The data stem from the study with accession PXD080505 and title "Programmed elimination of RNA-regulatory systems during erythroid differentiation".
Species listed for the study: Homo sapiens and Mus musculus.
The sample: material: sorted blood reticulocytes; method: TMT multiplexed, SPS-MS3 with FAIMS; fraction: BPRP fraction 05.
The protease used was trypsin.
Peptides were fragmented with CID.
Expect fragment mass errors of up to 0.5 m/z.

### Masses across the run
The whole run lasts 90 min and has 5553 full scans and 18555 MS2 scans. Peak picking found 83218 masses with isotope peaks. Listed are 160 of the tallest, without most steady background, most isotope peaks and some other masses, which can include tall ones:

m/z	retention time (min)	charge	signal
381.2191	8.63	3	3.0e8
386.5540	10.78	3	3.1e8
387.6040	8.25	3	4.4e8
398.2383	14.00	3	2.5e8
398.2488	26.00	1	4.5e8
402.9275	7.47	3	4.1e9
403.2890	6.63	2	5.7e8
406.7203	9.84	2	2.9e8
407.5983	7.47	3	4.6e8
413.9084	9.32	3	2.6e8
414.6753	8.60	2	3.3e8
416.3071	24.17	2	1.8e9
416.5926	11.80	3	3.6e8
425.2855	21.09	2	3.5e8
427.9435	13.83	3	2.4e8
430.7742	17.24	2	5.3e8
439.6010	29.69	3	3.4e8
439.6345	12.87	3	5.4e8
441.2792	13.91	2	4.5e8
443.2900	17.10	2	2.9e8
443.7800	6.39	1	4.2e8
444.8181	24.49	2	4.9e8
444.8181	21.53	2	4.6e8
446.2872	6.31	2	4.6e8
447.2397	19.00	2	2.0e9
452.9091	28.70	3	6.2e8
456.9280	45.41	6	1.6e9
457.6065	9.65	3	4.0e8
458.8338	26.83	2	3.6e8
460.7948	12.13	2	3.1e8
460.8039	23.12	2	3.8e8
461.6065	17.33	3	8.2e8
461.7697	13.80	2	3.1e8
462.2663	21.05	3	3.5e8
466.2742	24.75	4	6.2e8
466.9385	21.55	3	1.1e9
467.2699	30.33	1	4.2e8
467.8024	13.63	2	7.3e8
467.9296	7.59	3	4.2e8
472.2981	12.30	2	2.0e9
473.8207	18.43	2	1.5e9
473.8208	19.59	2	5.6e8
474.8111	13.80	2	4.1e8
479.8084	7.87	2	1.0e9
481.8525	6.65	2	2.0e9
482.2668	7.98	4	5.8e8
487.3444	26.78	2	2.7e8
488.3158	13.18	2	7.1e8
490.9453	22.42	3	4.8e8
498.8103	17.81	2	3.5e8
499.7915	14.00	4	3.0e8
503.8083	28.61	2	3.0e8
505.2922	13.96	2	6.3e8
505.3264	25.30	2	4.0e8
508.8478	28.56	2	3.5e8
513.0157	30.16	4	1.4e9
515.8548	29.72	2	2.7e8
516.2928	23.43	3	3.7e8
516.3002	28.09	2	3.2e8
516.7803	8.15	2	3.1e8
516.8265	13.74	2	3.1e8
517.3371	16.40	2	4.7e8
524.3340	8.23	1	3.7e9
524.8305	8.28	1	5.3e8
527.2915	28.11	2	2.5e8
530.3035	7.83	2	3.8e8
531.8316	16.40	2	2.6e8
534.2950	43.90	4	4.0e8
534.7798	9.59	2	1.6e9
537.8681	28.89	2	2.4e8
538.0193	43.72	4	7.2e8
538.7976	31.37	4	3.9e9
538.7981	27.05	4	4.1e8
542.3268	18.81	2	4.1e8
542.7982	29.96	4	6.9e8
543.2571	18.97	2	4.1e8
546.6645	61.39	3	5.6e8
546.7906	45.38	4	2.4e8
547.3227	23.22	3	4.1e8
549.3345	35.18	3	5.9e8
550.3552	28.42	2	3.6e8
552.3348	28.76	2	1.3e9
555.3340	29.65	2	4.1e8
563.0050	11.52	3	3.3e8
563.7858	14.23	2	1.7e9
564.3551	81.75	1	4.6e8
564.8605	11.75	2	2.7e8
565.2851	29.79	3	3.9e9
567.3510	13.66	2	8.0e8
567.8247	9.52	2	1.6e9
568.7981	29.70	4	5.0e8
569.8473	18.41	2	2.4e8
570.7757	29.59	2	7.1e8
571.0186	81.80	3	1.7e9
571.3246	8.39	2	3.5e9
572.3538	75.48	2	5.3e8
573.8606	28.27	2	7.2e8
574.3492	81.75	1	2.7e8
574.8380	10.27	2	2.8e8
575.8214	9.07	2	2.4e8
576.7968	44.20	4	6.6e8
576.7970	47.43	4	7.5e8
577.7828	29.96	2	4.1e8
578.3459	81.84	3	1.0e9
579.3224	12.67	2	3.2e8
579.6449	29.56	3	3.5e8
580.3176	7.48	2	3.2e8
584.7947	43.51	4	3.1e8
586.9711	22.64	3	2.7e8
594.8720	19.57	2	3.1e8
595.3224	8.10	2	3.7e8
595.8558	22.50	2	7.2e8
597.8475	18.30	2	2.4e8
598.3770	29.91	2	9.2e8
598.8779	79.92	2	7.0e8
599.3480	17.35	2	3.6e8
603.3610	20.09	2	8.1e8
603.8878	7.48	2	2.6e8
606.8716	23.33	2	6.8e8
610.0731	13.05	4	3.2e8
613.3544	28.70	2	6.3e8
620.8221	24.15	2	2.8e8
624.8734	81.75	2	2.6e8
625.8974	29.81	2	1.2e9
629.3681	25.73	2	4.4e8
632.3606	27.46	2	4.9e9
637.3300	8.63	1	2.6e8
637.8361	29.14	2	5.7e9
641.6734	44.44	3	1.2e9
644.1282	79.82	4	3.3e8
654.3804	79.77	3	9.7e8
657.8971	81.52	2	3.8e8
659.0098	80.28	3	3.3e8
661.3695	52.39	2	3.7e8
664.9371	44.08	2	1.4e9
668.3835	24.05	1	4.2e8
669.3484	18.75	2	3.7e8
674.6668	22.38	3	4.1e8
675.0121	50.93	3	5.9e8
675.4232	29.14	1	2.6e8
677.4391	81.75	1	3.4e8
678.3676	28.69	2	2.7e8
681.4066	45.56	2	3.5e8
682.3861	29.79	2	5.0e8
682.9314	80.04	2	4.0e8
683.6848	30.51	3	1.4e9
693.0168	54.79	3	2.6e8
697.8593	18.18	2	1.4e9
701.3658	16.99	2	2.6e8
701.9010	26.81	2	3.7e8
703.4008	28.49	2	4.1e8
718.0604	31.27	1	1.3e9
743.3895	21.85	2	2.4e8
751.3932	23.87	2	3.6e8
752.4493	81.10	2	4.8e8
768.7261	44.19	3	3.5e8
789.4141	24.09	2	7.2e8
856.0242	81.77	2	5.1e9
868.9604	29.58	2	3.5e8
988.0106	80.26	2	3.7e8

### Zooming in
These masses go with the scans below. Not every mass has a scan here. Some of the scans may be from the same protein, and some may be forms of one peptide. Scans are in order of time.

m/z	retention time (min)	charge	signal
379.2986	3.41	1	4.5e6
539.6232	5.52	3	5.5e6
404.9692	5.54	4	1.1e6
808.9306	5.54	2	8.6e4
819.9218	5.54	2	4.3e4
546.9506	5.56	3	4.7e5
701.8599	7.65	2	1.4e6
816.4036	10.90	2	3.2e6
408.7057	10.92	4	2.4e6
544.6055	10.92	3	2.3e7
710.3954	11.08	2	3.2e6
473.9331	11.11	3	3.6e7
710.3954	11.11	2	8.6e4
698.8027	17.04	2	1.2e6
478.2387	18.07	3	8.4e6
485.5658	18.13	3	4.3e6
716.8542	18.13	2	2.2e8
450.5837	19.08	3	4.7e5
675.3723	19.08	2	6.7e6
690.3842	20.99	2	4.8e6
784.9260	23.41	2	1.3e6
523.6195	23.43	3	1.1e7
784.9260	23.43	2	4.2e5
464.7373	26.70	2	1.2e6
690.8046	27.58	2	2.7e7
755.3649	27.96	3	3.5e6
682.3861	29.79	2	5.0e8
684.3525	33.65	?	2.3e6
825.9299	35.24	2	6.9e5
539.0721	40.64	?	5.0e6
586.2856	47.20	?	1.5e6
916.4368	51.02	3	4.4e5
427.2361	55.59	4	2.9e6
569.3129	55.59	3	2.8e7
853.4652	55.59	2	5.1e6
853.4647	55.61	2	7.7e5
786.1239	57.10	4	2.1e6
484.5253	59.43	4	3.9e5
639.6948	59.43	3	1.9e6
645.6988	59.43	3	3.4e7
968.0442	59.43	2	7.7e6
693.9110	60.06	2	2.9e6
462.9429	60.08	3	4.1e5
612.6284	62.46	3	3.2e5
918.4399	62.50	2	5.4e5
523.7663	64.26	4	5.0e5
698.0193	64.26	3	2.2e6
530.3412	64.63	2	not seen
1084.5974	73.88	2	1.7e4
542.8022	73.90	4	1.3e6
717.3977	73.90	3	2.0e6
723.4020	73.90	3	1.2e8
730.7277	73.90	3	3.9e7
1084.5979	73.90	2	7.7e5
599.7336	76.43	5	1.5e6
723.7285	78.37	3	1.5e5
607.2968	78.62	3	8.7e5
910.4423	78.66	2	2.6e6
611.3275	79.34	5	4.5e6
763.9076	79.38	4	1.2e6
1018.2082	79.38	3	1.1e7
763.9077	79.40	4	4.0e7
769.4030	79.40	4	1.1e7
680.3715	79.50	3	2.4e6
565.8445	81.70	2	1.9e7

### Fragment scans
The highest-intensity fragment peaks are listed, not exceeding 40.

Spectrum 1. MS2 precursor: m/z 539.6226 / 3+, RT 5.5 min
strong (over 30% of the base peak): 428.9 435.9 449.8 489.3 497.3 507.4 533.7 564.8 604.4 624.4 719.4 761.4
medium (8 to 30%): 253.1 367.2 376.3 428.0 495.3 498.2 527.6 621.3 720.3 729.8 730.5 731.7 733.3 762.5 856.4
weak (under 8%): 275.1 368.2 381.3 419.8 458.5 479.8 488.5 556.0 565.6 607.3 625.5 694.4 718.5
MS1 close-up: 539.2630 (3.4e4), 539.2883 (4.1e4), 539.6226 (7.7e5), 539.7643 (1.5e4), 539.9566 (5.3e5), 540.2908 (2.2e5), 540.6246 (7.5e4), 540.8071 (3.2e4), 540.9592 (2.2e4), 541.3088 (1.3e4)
Top hit: (tmt)-HQEHHDDIK(tmt)
Confidence in the match: 0.99
Alternatives: none
From: Spectrin alpha chain, erythrocytic 1 (Spta1, P08032)
Peak identities: 367.2 -> b1, 376.3 -> y1, 381.3 -> b4(2+), 419.8 -> y5-H2O(2+), 428.9 -> y5(2+), 449.8 -> b5(2+), 489.3 -> y2, 495.3 -> b2, 497.3 -> y6(2+), 507.4 -> b6(2+), 533.7 -> precursor-H2O(3+), 556.0 -> b7-H2O(2+), 564.8 -> b7(2+), 604.4 -> y3, 607.3 -> b3-NH3, 621.3 -> b8(2+), 624.4 -> b3, 625.5 -> b3 isotope, 719.4 -> y4, 720.3 -> y4 isotope, 761.4 -> b4, 762.5 -> b4 isotope, 856.4 -> y5

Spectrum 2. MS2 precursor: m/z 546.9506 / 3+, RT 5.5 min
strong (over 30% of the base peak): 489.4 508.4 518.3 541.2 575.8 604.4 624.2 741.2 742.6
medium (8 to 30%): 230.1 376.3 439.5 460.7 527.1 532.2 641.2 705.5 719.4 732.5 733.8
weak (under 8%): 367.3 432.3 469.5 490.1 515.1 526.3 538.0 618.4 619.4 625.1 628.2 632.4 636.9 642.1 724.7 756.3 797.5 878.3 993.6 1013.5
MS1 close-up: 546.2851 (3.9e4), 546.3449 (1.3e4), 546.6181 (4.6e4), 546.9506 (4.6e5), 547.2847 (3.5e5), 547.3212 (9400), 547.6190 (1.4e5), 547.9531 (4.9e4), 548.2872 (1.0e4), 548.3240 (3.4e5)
Relative to scan 1, the neutral mass is about 21.98 Da heavier. Recurring here: scan 1's b1, b3, y1, y2 and y3. Moved by the same mass, divided by the ion's charge: that scan's b6(2+) to 518.3, b7(2+) to 575.8, b8(2+) to 632.4, y4 to 741.2, y5(2+) to 439.5.
Top hit: (tmt)-HQEHHDDIK(tmt) with a sodium ion in place of a proton (+21.982 Da) (unlocalised)
Confidence in the match: 0.90
Alternatives: none
From: Spectrin alpha chain, erythrocytic 1 (Spta1, P08032)
Peak identities: 367.3 -> b1, 376.3 -> y1, 439.5 -> y5(2+), 489.4 -> y2, 508.4 -> y6(2+), 518.3 -> b6(2+), 541.2 -> precursor-H2O(3+), 575.8 -> b7(2+), 604.4 -> y3, 624.2 -> b3, 625.1 -> b3 isotope, 632.4 -> b8(2+), 636.9 -> y8(2+), 741.2 -> y4

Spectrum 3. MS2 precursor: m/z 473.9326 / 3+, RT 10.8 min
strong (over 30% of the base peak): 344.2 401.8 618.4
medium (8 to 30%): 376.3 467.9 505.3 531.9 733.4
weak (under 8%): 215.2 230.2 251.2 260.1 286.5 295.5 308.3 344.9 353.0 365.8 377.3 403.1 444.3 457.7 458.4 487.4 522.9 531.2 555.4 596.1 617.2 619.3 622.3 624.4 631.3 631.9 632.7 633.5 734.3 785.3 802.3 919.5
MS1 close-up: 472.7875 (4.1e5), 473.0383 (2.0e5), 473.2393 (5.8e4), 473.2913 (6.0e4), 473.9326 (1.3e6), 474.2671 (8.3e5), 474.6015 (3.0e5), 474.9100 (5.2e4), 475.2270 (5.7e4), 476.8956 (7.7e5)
Top hit: (tmt)-RDADDLEK(tmt)
Confidence in the match: 0.99
Alternatives: none
From: Spectrin alpha chain, erythrocytic 1 (Spta1, P08032)
Peak identities: 251.2 -> b2(2+), 344.2 -> b4(2+), 376.3 -> y1, 377.3 -> y1 isotope, 401.8 -> b5(2+), 458.4 -> b6(2+), 467.9 -> precursor-H2O(3+), 487.4 -> y2-H2O, 505.3 -> y2, 522.9 -> b7(2+), 555.4 -> b3-NH3, 618.4 -> y3, 619.3 -> y3 isotope, 733.4 -> y4, 734.3 -> y4 isotope, 785.3 -> b5-NH3, 919.5 -> y6

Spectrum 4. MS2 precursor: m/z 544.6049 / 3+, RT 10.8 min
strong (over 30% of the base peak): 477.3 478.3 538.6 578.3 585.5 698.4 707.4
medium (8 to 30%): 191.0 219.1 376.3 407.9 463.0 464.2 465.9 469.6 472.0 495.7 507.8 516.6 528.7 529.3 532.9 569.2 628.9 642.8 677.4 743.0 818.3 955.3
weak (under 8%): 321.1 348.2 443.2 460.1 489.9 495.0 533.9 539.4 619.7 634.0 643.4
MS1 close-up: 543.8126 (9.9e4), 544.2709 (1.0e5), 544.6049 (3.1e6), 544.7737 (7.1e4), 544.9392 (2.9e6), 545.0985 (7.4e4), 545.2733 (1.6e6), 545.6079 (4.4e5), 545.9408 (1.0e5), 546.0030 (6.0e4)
Top hit: FAEDHFAHEATK(tmt)
Confidence in the match: 0.99
Alternatives: none
From: Spectrin alpha chain, erythrocytic 1 (Spta1, P08032)
Peak identities: 219.1 -> b2, 348.2 -> b3, 376.3 -> y1, 407.9 -> y5(2+), 443.2 -> y6(2+), 463.0 -> b4, 472.0 -> y10(3+), 477.3 -> y2, 478.3 -> b8(2+), 495.7 -> y11(3+), 507.8 -> y7-H2O(2+), 516.6 -> y7(2+), 538.6 -> precursor-H2O(3+), 569.2 -> b10-H2O(2+), 578.3 -> b10(2+), 585.5 -> y8(2+), 619.7 -> b11-H2O(2+), 628.9 -> b11(2+), 634.0 -> y9-H2O(2+), 642.8 -> y9(2+), 677.4 -> y4, 698.4 -> y10-H2O(2+), 707.4 -> y10(2+), 743.0 -> y11(2+), 818.3 -> b7, 955.3 -> b8

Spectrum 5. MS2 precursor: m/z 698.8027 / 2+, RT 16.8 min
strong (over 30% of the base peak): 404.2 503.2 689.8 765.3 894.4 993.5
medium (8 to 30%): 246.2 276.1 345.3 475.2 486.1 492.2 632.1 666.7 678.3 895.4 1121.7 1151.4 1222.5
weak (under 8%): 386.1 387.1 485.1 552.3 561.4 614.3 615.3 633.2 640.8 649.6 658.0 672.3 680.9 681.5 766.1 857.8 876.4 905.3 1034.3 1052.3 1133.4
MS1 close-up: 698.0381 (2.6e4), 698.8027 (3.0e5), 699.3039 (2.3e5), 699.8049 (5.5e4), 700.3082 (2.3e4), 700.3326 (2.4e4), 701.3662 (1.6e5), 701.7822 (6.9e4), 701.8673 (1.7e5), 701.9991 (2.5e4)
Top hit: C(cam)DQVESWM(ox)VAR
Confidence in the match: 0.99
Alternatives: none
From: Spectrin alpha chain, erythrocytic 1 (Spta1, P08032)
Peak identities: 246.2 -> y2, 276.1 -> b2, 345.3 -> y3, 386.1 -> b3-H2O, 387.1 -> b3-NH3, 404.2 -> b3, 475.2 -> a4 or y4-NH3, 485.1 -> b4-H2O, 486.1 -> b4-NH3, 492.2 -> y4, 503.2 -> b4, 552.3 -> y9-H2O(2+), 561.4 -> y9(2+), 614.3 -> b5-H2O, 632.1 -> b5, 633.2 -> b5 isotope, 678.3 -> y5, 689.8 -> precursor-H2O(2+), 765.3 -> y6, 766.1 -> y6 isotope, 876.4 -> y7-H2O, 894.4 -> y7, 895.4 -> y7 isotope, 905.3 -> b7, 993.5 -> y8, 1034.3 -> b8-H2O, 1052.3 -> b8, 1121.7 -> y9, 1133.4 -> b9-H2O, 1151.4 -> b9, 1222.5 -> b10

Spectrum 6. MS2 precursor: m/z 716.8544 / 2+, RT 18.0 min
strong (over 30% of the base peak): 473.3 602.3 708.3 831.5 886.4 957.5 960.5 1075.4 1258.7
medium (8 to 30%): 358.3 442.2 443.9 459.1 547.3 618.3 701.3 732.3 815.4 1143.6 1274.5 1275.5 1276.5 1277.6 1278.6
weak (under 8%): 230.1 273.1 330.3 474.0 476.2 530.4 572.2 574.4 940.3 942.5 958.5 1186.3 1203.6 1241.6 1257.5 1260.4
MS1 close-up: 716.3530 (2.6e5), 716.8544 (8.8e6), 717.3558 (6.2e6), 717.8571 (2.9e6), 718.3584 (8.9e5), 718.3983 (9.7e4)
Top hit: (tmt)-QDEVNAAWDR
Confidence in the match: 0.99
Alternatives: none
From: Spectrin alpha chain, erythrocytic 1 (Spta1, P08032)
Peak identities: 273.1 -> y2-NH3, 330.3 -> a1, 358.3 -> b1, 459.1 -> y3-NH3, 473.3 -> b2, 476.2 -> y3, 547.3 -> y4, 574.4 -> a3, 602.3 -> b3, 618.3 -> y5, 701.3 -> b4, 708.3 -> precursor-H2O(2+), 732.3 -> y6, 815.4 -> b5, 831.5 -> y7, 886.4 -> b6, 940.3 -> b7-NH3, 942.5 -> y8-H2O, 957.5 -> b7, 958.5 -> b7 isotope, 960.5 -> y8, 1075.4 -> y9, 1143.6 -> b8, 1241.6 -> b9-NH3, 1258.7 -> b9

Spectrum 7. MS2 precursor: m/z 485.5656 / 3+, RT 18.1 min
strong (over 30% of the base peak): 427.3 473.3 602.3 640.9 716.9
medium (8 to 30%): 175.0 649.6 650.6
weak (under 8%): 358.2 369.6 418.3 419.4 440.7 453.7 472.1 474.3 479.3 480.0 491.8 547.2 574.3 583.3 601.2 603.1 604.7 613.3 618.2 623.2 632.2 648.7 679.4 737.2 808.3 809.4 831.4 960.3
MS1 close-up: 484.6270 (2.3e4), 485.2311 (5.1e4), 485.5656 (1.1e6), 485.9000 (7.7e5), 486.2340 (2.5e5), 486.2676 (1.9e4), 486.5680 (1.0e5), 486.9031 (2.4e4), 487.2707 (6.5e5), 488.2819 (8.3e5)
Top hit: unknown

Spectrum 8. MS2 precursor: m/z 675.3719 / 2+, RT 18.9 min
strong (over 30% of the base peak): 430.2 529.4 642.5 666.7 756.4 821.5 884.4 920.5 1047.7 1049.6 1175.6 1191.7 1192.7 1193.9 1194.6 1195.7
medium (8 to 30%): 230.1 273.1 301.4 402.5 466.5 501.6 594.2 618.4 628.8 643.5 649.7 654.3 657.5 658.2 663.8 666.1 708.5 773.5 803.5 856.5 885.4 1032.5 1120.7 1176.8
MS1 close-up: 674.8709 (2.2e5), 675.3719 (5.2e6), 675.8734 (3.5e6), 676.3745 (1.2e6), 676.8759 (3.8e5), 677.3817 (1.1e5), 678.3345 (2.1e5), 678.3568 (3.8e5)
Top hit: (tmt)-AEVLNQYQR
Confidence in the match: 0.99
Alternatives: none
From: Spectrin alpha chain, erythrocytic 1 (Spta1, P08032)
Peak identities: 273.1 -> a1, 301.4 -> b1, 402.5 -> a2, 430.2 -> b2, 529.4 -> b3, 594.2 -> y4, 642.5 -> b4, 643.5 -> b4 isotope, 666.7 -> precursor-H2O(2+), 708.5 -> y5, 756.4 -> b5, 821.5 -> y6, 856.5 -> a6, 884.4 -> b6, 885.4 -> b6 isotope, 920.5 -> y7, 1032.5 -> y8-NH3, 1047.7 -> b7, 1049.6 -> y8, 1175.6 -> b8

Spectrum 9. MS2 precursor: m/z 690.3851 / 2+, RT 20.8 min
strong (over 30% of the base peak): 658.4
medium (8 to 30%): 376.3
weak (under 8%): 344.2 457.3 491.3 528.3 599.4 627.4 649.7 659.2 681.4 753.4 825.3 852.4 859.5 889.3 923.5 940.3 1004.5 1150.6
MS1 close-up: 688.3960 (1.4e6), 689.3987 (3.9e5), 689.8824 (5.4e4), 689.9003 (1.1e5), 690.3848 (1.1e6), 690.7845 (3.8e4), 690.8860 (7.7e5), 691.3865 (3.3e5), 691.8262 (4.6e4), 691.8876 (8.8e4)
Top hit: (tmt)-NLAVM(ox)DDK(tmt)
Confidence in the match: 0.99
Alternatives: none
From: Spectrin alpha chain, erythrocytic 1 (Spta1, P08032)
Peak identities: 344.2 -> b1, 376.3 -> y1, 457.3 -> b2, 491.3 -> y2, 528.3 -> b3, 627.4 -> b4, 681.4 -> precursor-H2O(2+), 753.4 -> y4, 852.4 -> y5, 923.5 -> y6, 1004.5 -> b7

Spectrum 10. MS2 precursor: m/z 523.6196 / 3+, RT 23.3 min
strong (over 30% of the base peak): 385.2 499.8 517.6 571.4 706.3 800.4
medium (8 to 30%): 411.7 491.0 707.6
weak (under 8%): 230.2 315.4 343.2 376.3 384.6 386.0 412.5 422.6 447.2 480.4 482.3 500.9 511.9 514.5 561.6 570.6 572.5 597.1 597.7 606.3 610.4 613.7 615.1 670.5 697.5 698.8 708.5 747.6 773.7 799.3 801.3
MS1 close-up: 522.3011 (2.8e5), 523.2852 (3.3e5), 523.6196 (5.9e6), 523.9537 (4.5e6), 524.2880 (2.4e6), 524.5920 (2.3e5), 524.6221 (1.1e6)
Top hit: (tmt)-LIDNDHYAK(tmt) plus a sodium ion in place of a proton (+21.982 Da), site not determined
Confidence in the match: 0.90
Alternatives: none
From: Spectrin alpha chain, erythrocytic 1 (Spta1, P08032)
Peak identities: 315.4 -> a1, 376.3 -> y1, 411.7 -> b5(2+), 447.2 -> y2, 480.4 -> b6(2+), 491.0 -> y6-H2O(2+), 499.8 -> y6(2+), 517.6 -> precursor-H2O(3+), 571.4 -> b3, 572.5 -> b3 isotope, 610.4 -> y3, 747.6 -> y4

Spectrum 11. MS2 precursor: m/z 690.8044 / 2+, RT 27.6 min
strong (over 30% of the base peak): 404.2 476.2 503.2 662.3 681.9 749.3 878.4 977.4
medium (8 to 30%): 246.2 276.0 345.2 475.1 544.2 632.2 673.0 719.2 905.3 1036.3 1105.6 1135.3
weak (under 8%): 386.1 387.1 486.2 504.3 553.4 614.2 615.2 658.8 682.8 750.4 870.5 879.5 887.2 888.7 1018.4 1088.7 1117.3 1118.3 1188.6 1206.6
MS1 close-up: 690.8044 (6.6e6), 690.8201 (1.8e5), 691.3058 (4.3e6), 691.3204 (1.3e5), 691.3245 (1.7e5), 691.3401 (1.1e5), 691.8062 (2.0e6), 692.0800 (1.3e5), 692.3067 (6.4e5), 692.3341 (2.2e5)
Against scan 5, the neutral mass is about 16.00 Da lighter. The peaks in common include that scan's b2, b3, b4, b5, b7, y2 and y3. Shifted by that mass: that scan's b8 to 1036.3, b9 to 1135.3, b10 to 1206.6, y4 to 476.2, y5 to 662.3.
Top hit: C(cam)DQVESWMVAR
Confidence in the match: 0.99
Alternatives: none
From: Spectrin alpha chain, erythrocytic 1 (Spta1, P08032)
Peak identities: 246.2 -> y2, 276.0 -> b2, 345.2 -> y3, 386.1 -> b3-H2O, 387.1 -> b3-NH3, 404.2 -> b3, 475.1 -> a4, 476.2 -> y4, 486.2 -> b4-NH3, 503.2 -> b4, 504.3 -> b4 isotope, 544.2 -> y9-H2O(2+), 553.4 -> y9(2+), 614.2 -> b5-H2O, 632.2 -> b5, 662.3 -> y5, 681.9 -> precursor-H2O(2+), 719.2 -> b6, 749.3 -> y6, 750.4 -> y6 isotope, 878.4 -> y7, 879.5 -> y7 isotope, 887.2 -> b7-H2O, 905.3 -> b7, 977.4 -> y8, 1018.4 -> b8-H2O, 1036.3 -> b8, 1105.6 -> y9, 1117.3 -> b9-H2O, 1118.3 -> b9-NH3, 1135.3 -> b9, 1188.6 -> b10-H2O, 1206.6 -> b10

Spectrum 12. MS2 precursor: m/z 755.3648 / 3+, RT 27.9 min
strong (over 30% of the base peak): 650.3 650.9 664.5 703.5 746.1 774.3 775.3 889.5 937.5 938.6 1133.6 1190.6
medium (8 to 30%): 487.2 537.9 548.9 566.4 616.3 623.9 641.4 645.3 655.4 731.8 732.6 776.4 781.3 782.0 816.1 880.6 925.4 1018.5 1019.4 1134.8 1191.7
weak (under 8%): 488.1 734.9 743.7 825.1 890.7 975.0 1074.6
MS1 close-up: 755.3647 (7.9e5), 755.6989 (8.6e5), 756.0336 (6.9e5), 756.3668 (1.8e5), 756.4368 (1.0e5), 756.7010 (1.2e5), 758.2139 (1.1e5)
Top hit: (tmt)-TGQEMIEDGHYASEAVAAR
Confidence in the match: 0.99
Alternatives: none
From: Spectrin alpha chain, erythrocytic 1 (Spta1, P08032)
Peak identities: 487.2 -> y5, 488.1 -> y5 isotope, 537.9 -> y10(2+), 566.4 -> y11(2+), 616.3 -> y6, 623.9 -> y12(2+), 645.3 -> b4, 655.4 -> b10-H2O(2+), 664.5 -> b10(2+), 703.5 -> y7, 746.1 -> b11(2+), 774.3 -> y8, 775.3 -> y8 isotope, 781.3 -> b12(2+), 816.1 -> b13-H2O(2+), 825.1 -> b13(2+), 880.6 -> b14-H2O(2+), 889.5 -> b14(2+) or b6, 925.4 -> b15(2+), 937.5 -> y9, 938.6 -> y9 isotope, 1018.5 -> b7, 1019.4 -> b7 isotope, 1074.6 -> y10, 1133.6 -> b8, 1190.6 -> b9, 1191.7 -> b9 isotope

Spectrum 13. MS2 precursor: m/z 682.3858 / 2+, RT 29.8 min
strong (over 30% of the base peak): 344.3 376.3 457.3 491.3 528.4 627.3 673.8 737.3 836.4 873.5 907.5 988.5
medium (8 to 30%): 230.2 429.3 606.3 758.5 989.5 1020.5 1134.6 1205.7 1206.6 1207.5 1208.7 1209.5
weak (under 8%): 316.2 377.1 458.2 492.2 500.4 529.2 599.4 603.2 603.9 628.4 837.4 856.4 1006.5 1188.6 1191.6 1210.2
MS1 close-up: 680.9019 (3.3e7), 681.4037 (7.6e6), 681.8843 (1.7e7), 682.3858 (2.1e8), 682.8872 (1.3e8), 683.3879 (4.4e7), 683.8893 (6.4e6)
Against scan 9, the neutral mass is about 16.00 Da lighter. Recurring here: that scan's b1, b2, b3, b4, y1 and y2. Shifted by that mass: that scan's b7 to 988.5, y4 to 737.3, y5 to 836.4, y6 to 907.5.
Top hit: (tmt)-NLAVMDDK(tmt)
Confidence in the match: 0.99
Alternatives: none
From: Spectrin alpha chain, erythrocytic 1 (Spta1, P08032)
Peak identities: 316.2 -> a1, 344.3 -> b1, 376.3 -> y1, 429.3 -> a2, 457.3 -> b2, 458.2 -> b2 isotope, 491.3 -> y2, 492.2 -> y2 isotope, 500.4 -> a3, 528.4 -> b3, 529.2 -> b3 isotope, 599.4 -> a4, 606.3 -> y3, 627.3 -> b4, 628.4 -> b4 isotope, 673.8 -> precursor-H2O(2+), 737.3 -> y4, 758.5 -> b5, 836.4 -> y5, 837.4 -> y5 isotope, 856.4 -> b6-NH3, 873.5 -> b6, 907.5 -> y6, 988.5 -> b7, 989.5 -> b7 isotope, 1020.5 -> y7

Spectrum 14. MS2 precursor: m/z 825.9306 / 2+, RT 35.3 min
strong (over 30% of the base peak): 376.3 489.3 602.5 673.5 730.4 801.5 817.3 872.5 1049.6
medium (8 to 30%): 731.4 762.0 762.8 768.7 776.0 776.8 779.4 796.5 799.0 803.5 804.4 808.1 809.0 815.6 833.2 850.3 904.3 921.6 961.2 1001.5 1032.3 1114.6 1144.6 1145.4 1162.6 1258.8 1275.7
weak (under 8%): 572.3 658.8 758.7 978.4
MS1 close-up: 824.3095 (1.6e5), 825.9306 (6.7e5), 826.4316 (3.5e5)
Top hit: NYGADEEAAGALLK(tmt)
Confidence in the match: 0.99
Alternatives: none
From: Spectrin alpha chain, erythrocytic 1 (Spta1, P08032)
Peak identities: 376.3 -> y1, 489.3 -> y2, 602.5 -> y3, 658.8 -> y11(2+), 673.5 -> y4, 730.4 -> y5, 731.4 -> y5 isotope, 779.4 -> b7, 801.5 -> y6, 817.3 -> precursor-H2O(2+), 833.2 -> b8-NH3, 850.3 -> b8, 872.5 -> y7, 904.3 -> b9-NH3, 978.4 -> b10, 1001.5 -> y8, 1032.3 -> b11-NH3, 1049.6 -> b11, 1144.6 -> b12-H2O, 1145.4 -> b12-NH3, 1162.6 -> b12, 1275.7 -> b13

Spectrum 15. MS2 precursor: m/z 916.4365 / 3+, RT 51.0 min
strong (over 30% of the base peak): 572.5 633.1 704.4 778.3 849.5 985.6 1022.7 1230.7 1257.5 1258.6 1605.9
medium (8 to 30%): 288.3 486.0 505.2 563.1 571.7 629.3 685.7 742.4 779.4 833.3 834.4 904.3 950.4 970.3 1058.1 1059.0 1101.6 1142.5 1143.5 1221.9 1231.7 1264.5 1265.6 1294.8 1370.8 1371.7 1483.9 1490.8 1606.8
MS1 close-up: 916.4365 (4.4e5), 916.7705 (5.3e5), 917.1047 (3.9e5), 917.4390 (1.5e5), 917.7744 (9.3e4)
Top hit: (tmt)-FQSADATGQELLDGN(deam)HEASEEIR
Confidence in the match: 0.95
Alternatives: none
From: Spectrin alpha chain, erythrocytic 1 (Spta1, P08032)
Peak identities: 288.3 -> y2, 486.0 -> y8(2+), 505.2 -> b2, 571.7 -> y10(2+), 629.3 -> y11(2+), 633.1 -> y5, 685.7 -> y12(2+), 704.4 -> y6, 742.4 -> y13(2+), 778.3 -> b5, 779.4 -> b5 isotope, 833.3 -> y7, 849.5 -> b6, 950.4 -> b7, 970.3 -> y8, 985.6 -> y18(2+), 1022.7 -> b17(2+), 1058.1 -> b18(2+), 1101.6 -> b19(2+), 1142.5 -> y10, 1143.5 -> y10 isotope, 1221.9 -> b21-H2O(2+) or b21-NH3(2+), 1230.7 -> b21(2+), 1257.5 -> y11, 1258.6 -> y11 isotope, 1264.5 -> b10, 1265.6 -> b10 isotope, 1490.8 -> b12, 1605.9 -> b13, 1606.8 -> b13 isotope

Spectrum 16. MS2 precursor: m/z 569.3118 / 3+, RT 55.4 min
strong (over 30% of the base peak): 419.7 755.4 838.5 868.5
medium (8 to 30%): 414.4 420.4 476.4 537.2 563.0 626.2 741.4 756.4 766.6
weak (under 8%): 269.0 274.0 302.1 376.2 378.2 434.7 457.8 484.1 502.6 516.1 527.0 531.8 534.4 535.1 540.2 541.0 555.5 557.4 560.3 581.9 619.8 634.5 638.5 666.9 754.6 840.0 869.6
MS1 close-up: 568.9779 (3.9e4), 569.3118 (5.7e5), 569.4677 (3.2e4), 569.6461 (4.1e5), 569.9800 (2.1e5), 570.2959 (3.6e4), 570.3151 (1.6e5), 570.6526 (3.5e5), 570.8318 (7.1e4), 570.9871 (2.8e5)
Top hit: (tmt)-LAPDELPGFPQHR
Confidence in the match: 0.99
Alternatives: none
From: Spectrin alpha chain, erythrocytic 1 (Spta1, P08032)
Peak identities: 414.4 -> b2, 419.7 -> y7(2+), 476.4 -> y8(2+), 537.2 -> y4, 541.0 -> y9(2+), 741.4 -> y6, 755.4 -> b5, 756.4 -> b5 isotope, 766.6 -> b12(2+), 838.5 -> y7, 868.5 -> b6, 869.6 -> b6 isotope

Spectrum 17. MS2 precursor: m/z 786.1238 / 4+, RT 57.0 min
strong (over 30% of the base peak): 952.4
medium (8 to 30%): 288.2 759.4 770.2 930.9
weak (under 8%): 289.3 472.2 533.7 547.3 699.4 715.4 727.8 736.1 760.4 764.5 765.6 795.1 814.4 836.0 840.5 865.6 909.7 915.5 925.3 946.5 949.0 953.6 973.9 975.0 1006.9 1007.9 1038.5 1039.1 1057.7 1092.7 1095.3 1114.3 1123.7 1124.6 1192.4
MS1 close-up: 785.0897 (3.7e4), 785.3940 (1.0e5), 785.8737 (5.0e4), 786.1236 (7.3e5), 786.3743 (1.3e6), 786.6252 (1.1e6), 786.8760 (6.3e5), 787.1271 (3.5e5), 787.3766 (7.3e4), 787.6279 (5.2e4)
Top hit: (tmt)-QNQVDTLTDM(ox)AAHFEEIGHPDSGDIR
Confidence in the match: 0.99
Alternatives: none
From: Spectrin alpha chain, erythrocytic 1 (Spta1, P08032)
Peak identities: 288.2 -> y2, 472.2 -> b2, 547.3 -> y5, 759.4 -> y7, 760.4 -> y7 isotope, 795.1 -> b19(3+), 814.4 -> b5, 952.4 -> b24(3+), 1038.5 -> b16(2+), 1057.7 -> y19(2+), 1095.3 -> b17(2+), 1123.7 -> b18(2+), 1192.4 -> b19(2+)

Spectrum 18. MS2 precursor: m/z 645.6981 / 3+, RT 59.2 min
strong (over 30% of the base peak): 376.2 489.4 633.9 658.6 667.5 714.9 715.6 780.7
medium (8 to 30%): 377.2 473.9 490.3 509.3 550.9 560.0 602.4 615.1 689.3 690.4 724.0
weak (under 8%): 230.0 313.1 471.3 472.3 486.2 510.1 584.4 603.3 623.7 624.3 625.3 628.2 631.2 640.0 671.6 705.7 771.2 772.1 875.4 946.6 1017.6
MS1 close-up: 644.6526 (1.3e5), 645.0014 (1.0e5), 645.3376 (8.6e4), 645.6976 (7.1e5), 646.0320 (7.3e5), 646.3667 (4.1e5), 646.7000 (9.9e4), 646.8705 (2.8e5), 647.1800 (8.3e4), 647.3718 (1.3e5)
Top hit: (tmt)-GDSGDTLAATQSLLK(tmt)
Confidence in the match: 0.99
Alternatives: none
From: Spectrin alpha chain, erythrocytic 1 (Spta1, P08032)
Peak identities: 376.2 -> y1, 377.2 -> y1 isotope, 473.9 -> b8(2+), 489.4 -> y2, 490.3 -> y2 isotope, 509.3 -> b9(2+), 550.9 -> b10-H2O(2+), 560.0 -> b10(2+), 584.4 -> y3-H2O, 602.4 -> y3, 603.3 -> y3 isotope, 615.1 -> b11-H2O(2+), 640.0 -> precursor-H2O(3+), 658.6 -> b12-H2O(2+), 667.5 -> b12(2+), 689.3 -> y4, 714.9 -> b13-H2O(2+) or y12-H2O(2+), 724.0 -> y12(2+) or b13(2+), 780.7 -> b14(2+), 875.4 -> b7, 946.6 -> b8, 1017.6 -> b9

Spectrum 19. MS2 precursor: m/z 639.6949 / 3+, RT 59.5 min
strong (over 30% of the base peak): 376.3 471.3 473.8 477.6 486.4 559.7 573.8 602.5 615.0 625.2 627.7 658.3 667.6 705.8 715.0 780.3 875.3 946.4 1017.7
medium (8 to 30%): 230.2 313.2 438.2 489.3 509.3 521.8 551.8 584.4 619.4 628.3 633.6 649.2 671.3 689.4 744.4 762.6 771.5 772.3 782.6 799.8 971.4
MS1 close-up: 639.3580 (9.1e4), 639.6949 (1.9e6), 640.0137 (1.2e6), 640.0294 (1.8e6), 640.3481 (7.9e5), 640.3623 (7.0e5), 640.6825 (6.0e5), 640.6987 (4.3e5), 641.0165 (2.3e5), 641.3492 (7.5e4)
Top hit: (tmt)-GDSGDTLAATQS(-h2o)LLK(tmt)
Confidence in the match: 0.50
Alternatives: (tmt)-GDSGDTLAAT(-h2o)QSLLK(tmt) - 0.20
Same sequence; the site is what is uncertain.
From: Spectrin alpha chain, erythrocytic 1 (Spta1, P08032), if the peptide is right
Peak identities (first sequence): 376.3 -> y1, 438.2 -> b7(2+), 473.8 -> b8(2+), 486.4 -> y7(2+), 489.3 -> y2 or b3, 509.3 -> b9(2+), 521.8 -> y8(2+), 559.7 -> b10(2+), 584.4 -> y3-H2O, 602.5 -> y3, 615.0 -> b11-H2O(2+), 633.6 -> precursor-H2O(3+), 649.2 -> b12-H2O(2+), 658.3 -> b12(2+), 671.3 -> y4, 715.0 -> y12(2+) or b13(2+), 744.4 -> b6-H2O, 762.6 -> b14-H2O(2+) or b6, 771.5 -> b14(2+), 782.6 -> y5-NH3, 875.3 -> b7, 946.4 -> b8, 971.4 -> y7, 1017.7 -> b9

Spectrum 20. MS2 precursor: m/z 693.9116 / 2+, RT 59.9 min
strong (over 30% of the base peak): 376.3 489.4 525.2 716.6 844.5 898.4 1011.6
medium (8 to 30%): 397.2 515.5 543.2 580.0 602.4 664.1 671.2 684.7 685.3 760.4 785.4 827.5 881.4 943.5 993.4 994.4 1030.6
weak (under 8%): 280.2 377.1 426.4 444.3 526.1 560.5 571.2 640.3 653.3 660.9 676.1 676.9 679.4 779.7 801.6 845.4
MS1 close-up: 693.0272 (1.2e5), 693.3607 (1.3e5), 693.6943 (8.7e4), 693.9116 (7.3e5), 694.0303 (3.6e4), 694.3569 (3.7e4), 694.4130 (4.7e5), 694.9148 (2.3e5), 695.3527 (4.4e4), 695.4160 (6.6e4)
Top hit: DLQSVQNLLK(tmt)
Confidence in the match: 0.99
Alternatives: none
From: Spectrin alpha chain, erythrocytic 1 (Spta1, P08032)
Peak identities: 376.3 -> y1, 377.1 -> y1 isotope, 444.3 -> b4, 489.4 -> y2, 525.2 -> b5-H2O, 543.2 -> b5, 580.0 -> y8(2+), 602.4 -> y3, 653.3 -> b6-H2O, 671.2 -> b6, 684.7 -> precursor-H2O(2+), 716.6 -> y4, 785.4 -> b7, 827.5 -> y5-NH3, 844.5 -> y5, 845.4 -> y5 isotope, 881.4 -> b8-NH3, 898.4 -> b8, 943.5 -> y6, 993.4 -> b9-H2O, 994.4 -> b9-NH3, 1011.6 -> b9, 1030.6 -> y7

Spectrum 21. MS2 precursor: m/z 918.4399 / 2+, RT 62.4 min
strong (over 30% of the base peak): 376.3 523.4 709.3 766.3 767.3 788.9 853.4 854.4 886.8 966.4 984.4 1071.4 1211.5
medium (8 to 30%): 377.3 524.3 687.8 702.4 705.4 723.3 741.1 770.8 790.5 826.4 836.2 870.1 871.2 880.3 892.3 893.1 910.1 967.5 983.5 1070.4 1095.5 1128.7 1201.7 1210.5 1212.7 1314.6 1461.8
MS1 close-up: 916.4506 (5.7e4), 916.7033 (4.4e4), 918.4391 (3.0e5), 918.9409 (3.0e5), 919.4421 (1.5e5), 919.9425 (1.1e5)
Top hit: FLSDYDELSGWM(ox)K(tmt)
Confidence in the match: 0.99
Alternatives: none
From: Spectrin alpha chain, erythrocytic 1 (Spta1, P08032)
Peak identities: 376.3 -> y1, 523.4 -> y2, 709.3 -> y3, 723.3 -> b6-H2O, 741.1 -> b6, 766.3 -> y4, 788.9 -> y11(2+), 853.4 -> y5, 870.1 -> b7, 966.4 -> y6, 967.5 -> y6 isotope, 983.5 -> b8, 1070.4 -> b9, 1095.5 -> y7, 1210.5 -> y8

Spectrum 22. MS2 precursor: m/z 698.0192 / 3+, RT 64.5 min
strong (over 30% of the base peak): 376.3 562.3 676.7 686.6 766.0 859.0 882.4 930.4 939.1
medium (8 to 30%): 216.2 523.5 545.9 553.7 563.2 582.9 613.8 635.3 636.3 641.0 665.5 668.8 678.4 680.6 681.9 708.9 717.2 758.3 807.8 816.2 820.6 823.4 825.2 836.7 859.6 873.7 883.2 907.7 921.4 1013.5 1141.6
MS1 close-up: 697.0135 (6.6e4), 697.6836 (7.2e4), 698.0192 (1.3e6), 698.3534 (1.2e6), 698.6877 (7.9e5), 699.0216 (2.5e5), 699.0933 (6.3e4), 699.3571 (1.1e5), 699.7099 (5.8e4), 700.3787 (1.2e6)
Top hit: SQLDDVHAFQQFNWK(tmt)
Confidence in the match: 0.99
Alternatives: none
From: Spectrin alpha chain, erythrocytic 1 (Spta1, P08032)
Peak identities: 216.2 -> b2, 376.3 -> y1, 562.3 -> y2, 563.2 -> y2 isotope, 613.8 -> y7(2+), 635.3 -> b11(2+), 676.7 -> y3, 708.9 -> b12(2+), 766.0 -> b13(2+), 823.4 -> y4, 825.2 -> y11(2+), 859.0 -> b14(2+), 882.4 -> y12(2+), 939.1 -> y13(2+), 1013.5 -> b9, 1141.6 -> b10

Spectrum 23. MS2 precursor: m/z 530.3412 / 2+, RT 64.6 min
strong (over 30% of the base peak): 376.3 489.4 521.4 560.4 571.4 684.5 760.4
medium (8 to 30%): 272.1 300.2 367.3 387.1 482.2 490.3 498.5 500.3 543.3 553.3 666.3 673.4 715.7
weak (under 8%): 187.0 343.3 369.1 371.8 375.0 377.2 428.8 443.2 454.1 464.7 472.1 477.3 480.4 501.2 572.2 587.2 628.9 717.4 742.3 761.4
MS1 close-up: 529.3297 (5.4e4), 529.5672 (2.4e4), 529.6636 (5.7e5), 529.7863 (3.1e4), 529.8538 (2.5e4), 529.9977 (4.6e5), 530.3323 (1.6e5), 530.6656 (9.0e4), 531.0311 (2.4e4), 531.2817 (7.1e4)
Top hit: LWSLALK(tmt)
Confidence in the match: 0.99
Alternatives: none
From: Spectrin alpha chain, erythrocytic 1 (Spta1, P08032)
Peak identities: 272.1 -> a2, 300.2 -> b2, 376.3 -> y1, 377.2 -> y1 isotope, 387.1 -> b3, 489.4 -> y2, 490.3 -> y2 isotope, 500.3 -> b4, 501.2 -> b4 isotope, 521.4 -> precursor-H2O(2+), 543.3 -> a5 or y3-NH3, 553.3 -> b5-H2O, 560.4 -> y3, 571.4 -> b5, 572.2 -> b5 isotope, 666.3 -> b6-H2O, 673.4 -> y4, 684.5 -> b6, 760.4 -> y5, 761.4 -> y5 isotope

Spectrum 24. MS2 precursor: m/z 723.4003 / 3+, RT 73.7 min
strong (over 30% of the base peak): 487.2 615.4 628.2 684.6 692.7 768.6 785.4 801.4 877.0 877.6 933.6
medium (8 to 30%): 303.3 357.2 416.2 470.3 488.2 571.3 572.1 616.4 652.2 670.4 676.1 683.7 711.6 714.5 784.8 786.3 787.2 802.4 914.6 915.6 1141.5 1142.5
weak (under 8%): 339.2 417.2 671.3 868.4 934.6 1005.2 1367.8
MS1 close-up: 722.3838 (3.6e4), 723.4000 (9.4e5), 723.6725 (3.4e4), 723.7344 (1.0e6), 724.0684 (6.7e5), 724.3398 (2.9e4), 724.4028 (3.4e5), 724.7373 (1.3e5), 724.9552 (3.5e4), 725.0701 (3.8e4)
Top hit: (tmt)-ALNAADPGSDLLSVQALQR
Confidence in the match: 0.99
Alternatives: none
From: Spectrin alpha chain, erythrocytic 1 (Spta1, P08032)
Peak identities: 303.3 -> y2, 416.2 -> y3, 417.2 -> y3 isotope, 470.3 -> y4-NH3 or b8(2+), 487.2 -> y4, 488.2 -> y4 isotope, 571.3 -> b10(2+), 615.4 -> y5, 616.4 -> y5 isotope, 628.2 -> b11(2+), 670.4 -> b5, 671.3 -> b5 isotope, 684.6 -> b12(2+), 692.7 -> y13(2+), 714.5 -> y6, 768.6 -> b14-H2O(2+), 785.4 -> b6 or y15(2+), 801.4 -> y7, 802.4 -> y7 isotope, 877.0 -> b16(2+), 914.6 -> y8, 915.6 -> y8 isotope, 933.6 -> b17(2+), 1141.5 -> b10, 1142.5 -> b10 isotope, 1367.8 -> b12

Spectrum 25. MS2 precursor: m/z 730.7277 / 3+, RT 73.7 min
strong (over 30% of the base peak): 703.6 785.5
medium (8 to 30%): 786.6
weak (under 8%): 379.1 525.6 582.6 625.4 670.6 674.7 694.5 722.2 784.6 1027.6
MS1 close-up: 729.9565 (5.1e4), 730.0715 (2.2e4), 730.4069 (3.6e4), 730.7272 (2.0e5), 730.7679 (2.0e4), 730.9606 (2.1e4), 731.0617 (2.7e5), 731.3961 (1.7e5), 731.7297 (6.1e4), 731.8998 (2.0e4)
Top hit: (tmt)-ALNAADPGSDLLSVQALQR, carrying a sodium ion in place of a proton (+21.982 Da) at an undetermined site
Confidence in the match: 0.40
Alternatives: none
From: Spectrin alpha chain, erythrocytic 1 (Spta1, P08032), if the peptide is right
Peak identities: 694.5 -> y13-H2O(2+), 703.6 -> y13(2+), 785.5 -> b6, 786.6 -> b6 isotope, 1027.6 -> y9

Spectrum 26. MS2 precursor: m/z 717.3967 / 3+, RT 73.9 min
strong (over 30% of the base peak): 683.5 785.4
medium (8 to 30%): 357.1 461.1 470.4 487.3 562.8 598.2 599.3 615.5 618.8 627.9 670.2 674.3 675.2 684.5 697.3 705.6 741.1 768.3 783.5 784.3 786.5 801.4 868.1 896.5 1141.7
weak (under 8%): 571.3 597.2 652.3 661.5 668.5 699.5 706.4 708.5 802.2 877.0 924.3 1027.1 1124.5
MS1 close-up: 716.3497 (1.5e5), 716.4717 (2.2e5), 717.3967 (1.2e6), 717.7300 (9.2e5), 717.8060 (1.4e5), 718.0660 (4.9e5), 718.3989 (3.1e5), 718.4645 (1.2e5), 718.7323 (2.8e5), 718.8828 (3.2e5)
Compared with scan 24, this peptide measures about 18.01 Da lighter. The peaks in common include that scan's b5, b10, b11(2+), y4 and y5. Moved by the same mass, divided by the ion's charge: scan 24's b16(2+) to 868.1, y7 to 783.5, y8 to 896.5, y13(2+) to 683.5.
Top hit: (tmt)-ALNAADPGSDLLS(-h2o)VQALQR
Confidence in the match: 0.80
Alternatives: none
From: Spectrin alpha chain, erythrocytic 1 (Spta1, P08032), if the peptide is right
Peak identities: 470.4 -> b8(2+) or y4-NH3, 487.3 -> y4, 562.8 -> y10(2+), 599.3 -> b4, 615.5 -> y5, 618.8 -> b11-H2O(2+), 627.9 -> b11(2+), 652.3 -> b5-H2O, 670.2 -> b5, 683.5 -> y13(2+), 697.3 -> y6-NH3, 741.1 -> y14(2+), 768.3 -> b14(2+) or b6-NH3, 783.5 -> y7, 785.4 -> b6, 786.5 -> b6 isotope, 868.1 -> b16(2+), 896.5 -> y8, 1141.7 -> b10

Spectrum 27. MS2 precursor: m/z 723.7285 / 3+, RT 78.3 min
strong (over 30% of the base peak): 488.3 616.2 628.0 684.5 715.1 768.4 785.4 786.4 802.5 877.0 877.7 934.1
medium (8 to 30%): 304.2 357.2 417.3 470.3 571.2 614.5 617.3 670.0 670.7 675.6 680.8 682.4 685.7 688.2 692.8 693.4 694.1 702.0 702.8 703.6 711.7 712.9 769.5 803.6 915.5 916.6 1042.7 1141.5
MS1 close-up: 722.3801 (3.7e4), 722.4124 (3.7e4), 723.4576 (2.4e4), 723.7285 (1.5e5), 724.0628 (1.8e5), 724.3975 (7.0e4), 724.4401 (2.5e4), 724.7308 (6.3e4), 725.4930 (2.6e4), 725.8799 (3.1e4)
Compared with scan 24, this peptide measures about 0.98 Da heavier. The peaks in common include scan 24's b10, b10(2+), b11(2+), b12(2+), b16(2+) and y13(2+).
Top hit: (tmt)-ALNAADPGSDLLSVQALQ(deam)R
Confidence in the match: 0.85
Alternatives: none
From: Spectrin alpha chain, erythrocytic 1 (Spta1, P08032)
Peak identities: 304.2 -> y2, 417.3 -> y3, 470.3 -> y4-H2O or b8(2+), 488.3 -> y4, 571.2 -> b10(2+), 616.2 -> y5 or y11(2+), 628.0 -> b11(2+), 675.6 -> b12-H2O(2+), 684.5 -> b12(2+), 692.8 -> y13(2+), 768.4 -> b14-H2O(2+) or b6-NH3, 785.4 -> b6, 786.4 -> b6 isotope, 802.5 -> y7, 803.6 -> y7 isotope, 877.0 -> b16(2+), 915.5 -> y8, 916.6 -> y8 isotope, 1141.5 -> b10

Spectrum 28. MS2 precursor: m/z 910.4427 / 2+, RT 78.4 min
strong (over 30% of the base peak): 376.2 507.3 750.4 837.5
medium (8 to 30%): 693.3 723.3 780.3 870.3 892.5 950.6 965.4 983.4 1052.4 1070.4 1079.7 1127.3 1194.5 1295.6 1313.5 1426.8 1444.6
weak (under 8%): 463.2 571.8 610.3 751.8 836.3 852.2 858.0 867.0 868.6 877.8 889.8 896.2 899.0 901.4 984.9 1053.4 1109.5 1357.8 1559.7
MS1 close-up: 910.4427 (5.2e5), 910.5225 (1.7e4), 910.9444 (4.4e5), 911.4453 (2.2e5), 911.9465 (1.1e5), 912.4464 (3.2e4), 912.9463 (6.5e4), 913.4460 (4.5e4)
Compared with scan 21, this peptide measures about 15.99 Da lighter. The peaks in common include scan 21's b7, b8, b9 and y1. Shifted by that mass: that scan's y2 to 507.3, y3 to 693.3, y4 to 750.4, y5 to 837.5, y6 to 950.6.
Top hit: FLSDYDELSGWMK(tmt)
Confidence in the match: 0.99
Alternatives: none
From: Spectrin alpha chain, erythrocytic 1 (Spta1, P08032)
Peak identities: 376.2 -> y1, 463.2 -> b4, 507.3 -> y2, 693.3 -> y3, 723.3 -> b6-H2O, 750.4 -> y4, 780.3 -> y11(2+), 837.5 -> y5, 852.2 -> b7-H2O, 870.3 -> b7, 901.4 -> precursor-H2O(2+), 950.6 -> y6, 965.4 -> b8-H2O, 983.4 -> b8, 1052.4 -> b9-H2O, 1070.4 -> b9, 1079.7 -> y7, 1109.5 -> b10-H2O, 1194.5 -> y8, 1295.6 -> b11-H2O, 1313.5 -> b11, 1357.8 -> y9, 1444.6 -> b12, 1559.7 -> y11

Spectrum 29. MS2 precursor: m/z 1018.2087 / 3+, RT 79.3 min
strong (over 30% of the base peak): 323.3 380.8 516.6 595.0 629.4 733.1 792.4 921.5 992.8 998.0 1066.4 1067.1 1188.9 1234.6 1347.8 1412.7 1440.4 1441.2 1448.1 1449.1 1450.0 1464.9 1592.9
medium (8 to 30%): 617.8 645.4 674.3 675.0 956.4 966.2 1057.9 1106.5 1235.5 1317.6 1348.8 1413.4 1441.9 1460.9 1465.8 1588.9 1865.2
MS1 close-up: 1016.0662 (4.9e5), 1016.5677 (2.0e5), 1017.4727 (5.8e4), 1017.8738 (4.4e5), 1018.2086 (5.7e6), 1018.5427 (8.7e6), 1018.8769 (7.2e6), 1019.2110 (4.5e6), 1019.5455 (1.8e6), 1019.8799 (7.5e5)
Top hit: (tmt)-GTQLYEANQLLQFENNAEDLK(tmt)R
Confidence in the match: 0.99
Alternatives: none
From: Spectrin alpha chain, erythrocytic 1 (Spta1, P08032)
Peak identities: 323.3 -> y3(2+), 380.8 -> y4(2+), 516.6 -> b3, 595.0 -> y8(2+), 617.8 -> b9(2+), 629.4 -> b4, 645.4 -> y3, 674.3 -> b10(2+), 733.1 -> y10(2+), 792.4 -> b5, 921.5 -> b6, 992.8 -> b7, 1057.9 -> y16-H2O(2+) or y16-NH3(2+), 1066.4 -> y16(2+), 1106.5 -> b8, 1188.9 -> y8, 1234.6 -> b9, 1235.5 -> b9 isotope, 1317.6 -> y9, 1347.8 -> b10, 1348.8 -> b10 isotope, 1460.9 -> b11, 1464.9 -> y10, 1465.8 -> y10 isotope, 1588.9 -> b12, 1592.9 -> y11, 1865.2 -> b14

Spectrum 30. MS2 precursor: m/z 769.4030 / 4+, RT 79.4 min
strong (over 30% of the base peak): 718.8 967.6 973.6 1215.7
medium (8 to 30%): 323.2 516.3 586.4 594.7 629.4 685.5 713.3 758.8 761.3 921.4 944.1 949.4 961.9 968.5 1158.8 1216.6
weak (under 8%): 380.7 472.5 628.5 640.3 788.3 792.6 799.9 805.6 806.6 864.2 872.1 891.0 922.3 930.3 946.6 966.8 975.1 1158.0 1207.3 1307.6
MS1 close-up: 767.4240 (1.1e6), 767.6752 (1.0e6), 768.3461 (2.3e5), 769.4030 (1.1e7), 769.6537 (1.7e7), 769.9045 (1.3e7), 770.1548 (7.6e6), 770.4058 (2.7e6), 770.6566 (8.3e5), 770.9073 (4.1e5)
Top hit: unknown

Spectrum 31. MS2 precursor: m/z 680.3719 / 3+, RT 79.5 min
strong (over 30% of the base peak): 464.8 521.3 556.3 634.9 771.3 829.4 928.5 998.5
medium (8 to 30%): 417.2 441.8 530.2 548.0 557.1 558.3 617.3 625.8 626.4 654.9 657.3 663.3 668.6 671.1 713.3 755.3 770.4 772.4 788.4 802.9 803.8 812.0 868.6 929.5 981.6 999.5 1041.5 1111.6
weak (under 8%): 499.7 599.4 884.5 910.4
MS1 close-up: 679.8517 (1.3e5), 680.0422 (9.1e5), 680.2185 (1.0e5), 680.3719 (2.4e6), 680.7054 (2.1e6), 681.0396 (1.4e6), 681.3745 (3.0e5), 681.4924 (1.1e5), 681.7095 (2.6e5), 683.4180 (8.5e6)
Top hit: (tmt)-AEQVDGVINLGN(-nh3)SLIER
Confidence in the match: 0.55
Alternatives: (tmt)-AEQVDGVIN(-nh3)LGNSLIER - 0.15
Same sequence; the site is what is uncertain.
From: Spectrin alpha chain, erythrocytic 1 (Spta1, P08032), if the peptide is right
Peak identities (first sequence): 417.2 -> y3, 464.8 -> b7(2+), 499.7 -> y9(2+), 521.3 -> b8(2+), 530.2 -> y4, 556.3 -> y10(2+), 558.3 -> b3, 599.4 -> y5-H2O, 617.3 -> y5, 657.3 -> b4, 663.3 -> b11(2+), 755.3 -> b13(2+) or b5-NH3, 771.3 -> y7, 802.9 -> b14-H2O(2+), 812.0 -> b14(2+), 829.4 -> b6, 868.6 -> b15(2+), 884.5 -> y8, 910.4 -> b7-H2O, 928.5 -> b7, 929.5 -> b7 isotope, 998.5 -> y9, 999.5 -> y9 isotope, 1041.5 -> b8, 1111.6 -> y10

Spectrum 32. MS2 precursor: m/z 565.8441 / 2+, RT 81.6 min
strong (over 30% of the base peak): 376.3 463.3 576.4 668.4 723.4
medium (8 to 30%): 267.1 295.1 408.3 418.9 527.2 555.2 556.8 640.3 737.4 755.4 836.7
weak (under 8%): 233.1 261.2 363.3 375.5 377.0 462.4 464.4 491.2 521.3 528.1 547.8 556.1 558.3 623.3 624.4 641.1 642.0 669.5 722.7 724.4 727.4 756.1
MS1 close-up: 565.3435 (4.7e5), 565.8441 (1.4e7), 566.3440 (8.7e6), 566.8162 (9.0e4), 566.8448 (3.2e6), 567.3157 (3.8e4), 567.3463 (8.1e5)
Top hit: FFLFLSK(tmt)
Confidence in the match: 0.99
Alternatives: none
From: Spectrin alpha chain, erythrocytic 1 (Spta1, P08032)
Peak identities: 267.1 -> a2, 295.1 -> b2, 376.3 -> y1, 408.3 -> b3, 418.9 -> y5(2+), 463.3 -> y2, 464.4 -> y2 isotope, 555.2 -> b4, 556.1 -> b4 isotope, 556.8 -> precursor-H2O(2+), 576.4 -> y3, 668.4 -> b5, 669.5 -> b5 isotope, 723.4 -> y4, 724.4 -> y4 isotope, 737.4 -> b6-H2O, 755.4 -> b6, 836.7 -> y5

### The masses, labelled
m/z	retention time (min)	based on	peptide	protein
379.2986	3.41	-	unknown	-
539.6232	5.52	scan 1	(tmt)-HQEHHDDIK(tmt)	Spta1
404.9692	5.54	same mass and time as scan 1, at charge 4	(tmt)-HQEHHDDIK(tmt)	Spta1
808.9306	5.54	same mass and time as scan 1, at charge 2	(tmt)-HQEHHDDIK(tmt)	Spta1
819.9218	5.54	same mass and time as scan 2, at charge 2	(tmt)-HQEHHDDIK(tmt) + a sodium ion in place of a proton (+21.982 Da) (site open)	Spta1
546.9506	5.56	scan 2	(tmt)-HQEHHDDIK(tmt) with a sodium ion in place of a proton (+21.982 Da); the site is not settled	Spta1
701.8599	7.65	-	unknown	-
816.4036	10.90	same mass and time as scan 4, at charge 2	FAEDHFAHEATK(tmt)	Spta1
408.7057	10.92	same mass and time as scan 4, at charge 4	FAEDHFAHEATK(tmt)	Spta1
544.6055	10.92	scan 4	FAEDHFAHEATK(tmt)	Spta1
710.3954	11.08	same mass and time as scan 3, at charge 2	(tmt)-RDADDLEK(tmt)	Spta1
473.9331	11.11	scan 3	(tmt)-RDADDLEK(tmt)	Spta1
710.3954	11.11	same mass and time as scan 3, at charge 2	(tmt)-RDADDLEK(tmt)	Spta1
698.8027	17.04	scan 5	C(cam)DQVESWM(ox)VAR	Spta1
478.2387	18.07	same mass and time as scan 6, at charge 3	(tmt)-QDEVNAAWDR	Spta1
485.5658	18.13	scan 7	unknown	-
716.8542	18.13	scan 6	(tmt)-QDEVNAAWDR	Spta1
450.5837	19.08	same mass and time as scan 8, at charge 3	(tmt)-AEVLNQYQR	Spta1
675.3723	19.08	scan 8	(tmt)-AEVLNQYQR	Spta1
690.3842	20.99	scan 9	(tmt)-NLAVM(ox)DDK(tmt)	Spta1
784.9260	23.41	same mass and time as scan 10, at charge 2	(tmt)-LIDNDHYAK(tmt) + a sodium ion in place of a proton (+21.982 Da) (site open)	Spta1
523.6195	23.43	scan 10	(tmt)-LIDNDHYAK(tmt) with a sodium ion in place of a proton (+21.982 Da) (unlocalised)	Spta1
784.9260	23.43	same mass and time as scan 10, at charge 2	(tmt)-LIDNDHYAK(tmt) with a sodium ion in place of a proton (+21.982 Da); the site is not settled	Spta1
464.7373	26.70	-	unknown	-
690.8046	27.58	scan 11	C(cam)DQVESWMVAR	Spta1
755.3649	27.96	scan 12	(tmt)-TGQEMIEDGHYASEAVAAR	Spta1
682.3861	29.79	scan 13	(tmt)-NLAVMDDK(tmt)	Spta1
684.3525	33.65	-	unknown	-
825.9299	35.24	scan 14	NYGADEEAAGALLK(tmt)	Spta1
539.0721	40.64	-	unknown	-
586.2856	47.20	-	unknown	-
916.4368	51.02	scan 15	(tmt)-FQSADATGQELLDGN(deam)HEASEEIR	Spta1
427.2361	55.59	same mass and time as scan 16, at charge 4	(tmt)-LAPDELPGFPQHR	Spta1
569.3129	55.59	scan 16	(tmt)-LAPDELPGFPQHR	Spta1
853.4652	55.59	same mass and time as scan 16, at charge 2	(tmt)-LAPDELPGFPQHR	Spta1
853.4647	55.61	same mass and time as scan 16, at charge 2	(tmt)-LAPDELPGFPQHR	Spta1
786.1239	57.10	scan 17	(tmt)-QNQVDTLTDM(ox)AAHFEEIGHPDSGDIR	Spta1
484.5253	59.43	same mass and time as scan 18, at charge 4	(tmt)-GDSGDTLAATQSLLK(tmt)	Spta1
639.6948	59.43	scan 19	(tmt)-GDSGDTLAATQS(-h2o)LLK(tmt) (only a guess)	Spta1, if the peptide is right
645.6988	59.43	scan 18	(tmt)-GDSGDTLAATQSLLK(tmt)	Spta1
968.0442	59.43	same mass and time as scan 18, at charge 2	(tmt)-GDSGDTLAATQSLLK(tmt)	Spta1
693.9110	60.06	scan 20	DLQSVQNLLK(tmt)	Spta1
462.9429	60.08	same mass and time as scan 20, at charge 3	DLQSVQNLLK(tmt)	Spta1
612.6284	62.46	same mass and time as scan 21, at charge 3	FLSDYDELSGWM(ox)K(tmt)	Spta1
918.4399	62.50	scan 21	FLSDYDELSGWM(ox)K(tmt)	Spta1
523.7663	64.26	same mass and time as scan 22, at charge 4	SQLDDVHAFQQFNWK(tmt)	Spta1
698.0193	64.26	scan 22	SQLDDVHAFQQFNWK(tmt)	Spta1
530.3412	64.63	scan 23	LWSLALK(tmt)	Spta1
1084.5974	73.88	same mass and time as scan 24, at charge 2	(tmt)-ALNAADPGSDLLSVQALQR	Spta1
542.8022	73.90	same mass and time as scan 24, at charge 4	(tmt)-ALNAADPGSDLLSVQALQR	Spta1
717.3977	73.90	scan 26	(tmt)-ALNAADPGSDLLS(-h2o)VQALQR (uncertain)	Spta1, if the peptide is right
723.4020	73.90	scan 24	(tmt)-ALNAADPGSDLLSVQALQR	Spta1
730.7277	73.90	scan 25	(tmt)-ALNAADPGSDLLSVQALQR plus a sodium ion in place of a proton (+21.982 Da), site not determined (only a guess)	Spta1, if the peptide is right
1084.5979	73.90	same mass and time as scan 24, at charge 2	(tmt)-ALNAADPGSDLLSVQALQR	Spta1
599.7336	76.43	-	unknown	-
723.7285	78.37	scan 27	(tmt)-ALNAADPGSDLLSVQALQ(deam)R	Spta1
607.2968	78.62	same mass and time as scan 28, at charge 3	FLSDYDELSGWMK(tmt)	Spta1
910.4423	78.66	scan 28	FLSDYDELSGWMK(tmt)	Spta1
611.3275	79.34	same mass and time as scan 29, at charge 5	(tmt)-GTQLYEANQLLQFENNAEDLK(tmt)R	Spta1
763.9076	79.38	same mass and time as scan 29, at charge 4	(tmt)-GTQLYEANQLLQFENNAEDLK(tmt)R	Spta1
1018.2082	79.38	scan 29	(tmt)-GTQLYEANQLLQFENNAEDLK(tmt)R	Spta1
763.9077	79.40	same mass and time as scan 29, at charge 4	(tmt)-GTQLYEANQLLQFENNAEDLK(tmt)R	Spta1
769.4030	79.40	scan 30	unknown	-
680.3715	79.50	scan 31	(tmt)-AEQVDGVINLGN(-nh3)SLIER (uncertain)	Spta1, if the peptide is right
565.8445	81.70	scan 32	FFLFLSK(tmt)	Spta1

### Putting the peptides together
- Scans 1, 2, 3, 4, 5, 6, 8, 9, 10, 11, 12, 13, 14, 15, 16, 17, 18, 20, 21, 22, 23, 24, 27, 28, 29 and 32: 21 peptides of Spectrin alpha chain, erythrocytic 1 (Spta1, P08032). These scans cover residues 28-36, 59-66, 117-128, 237-253, 310-317, 373-385, 424-446, 641-659, 678-699, 738-763, 924-937, 1032-1044, 1203-1221, 1289-1295, 1329-1337, 1402-1412, 1458-1466, 1742-1751, 1843-1857 and 1918-1932 of its 2415 residues. Scans 19, 25, 26 and 31 may belong here too.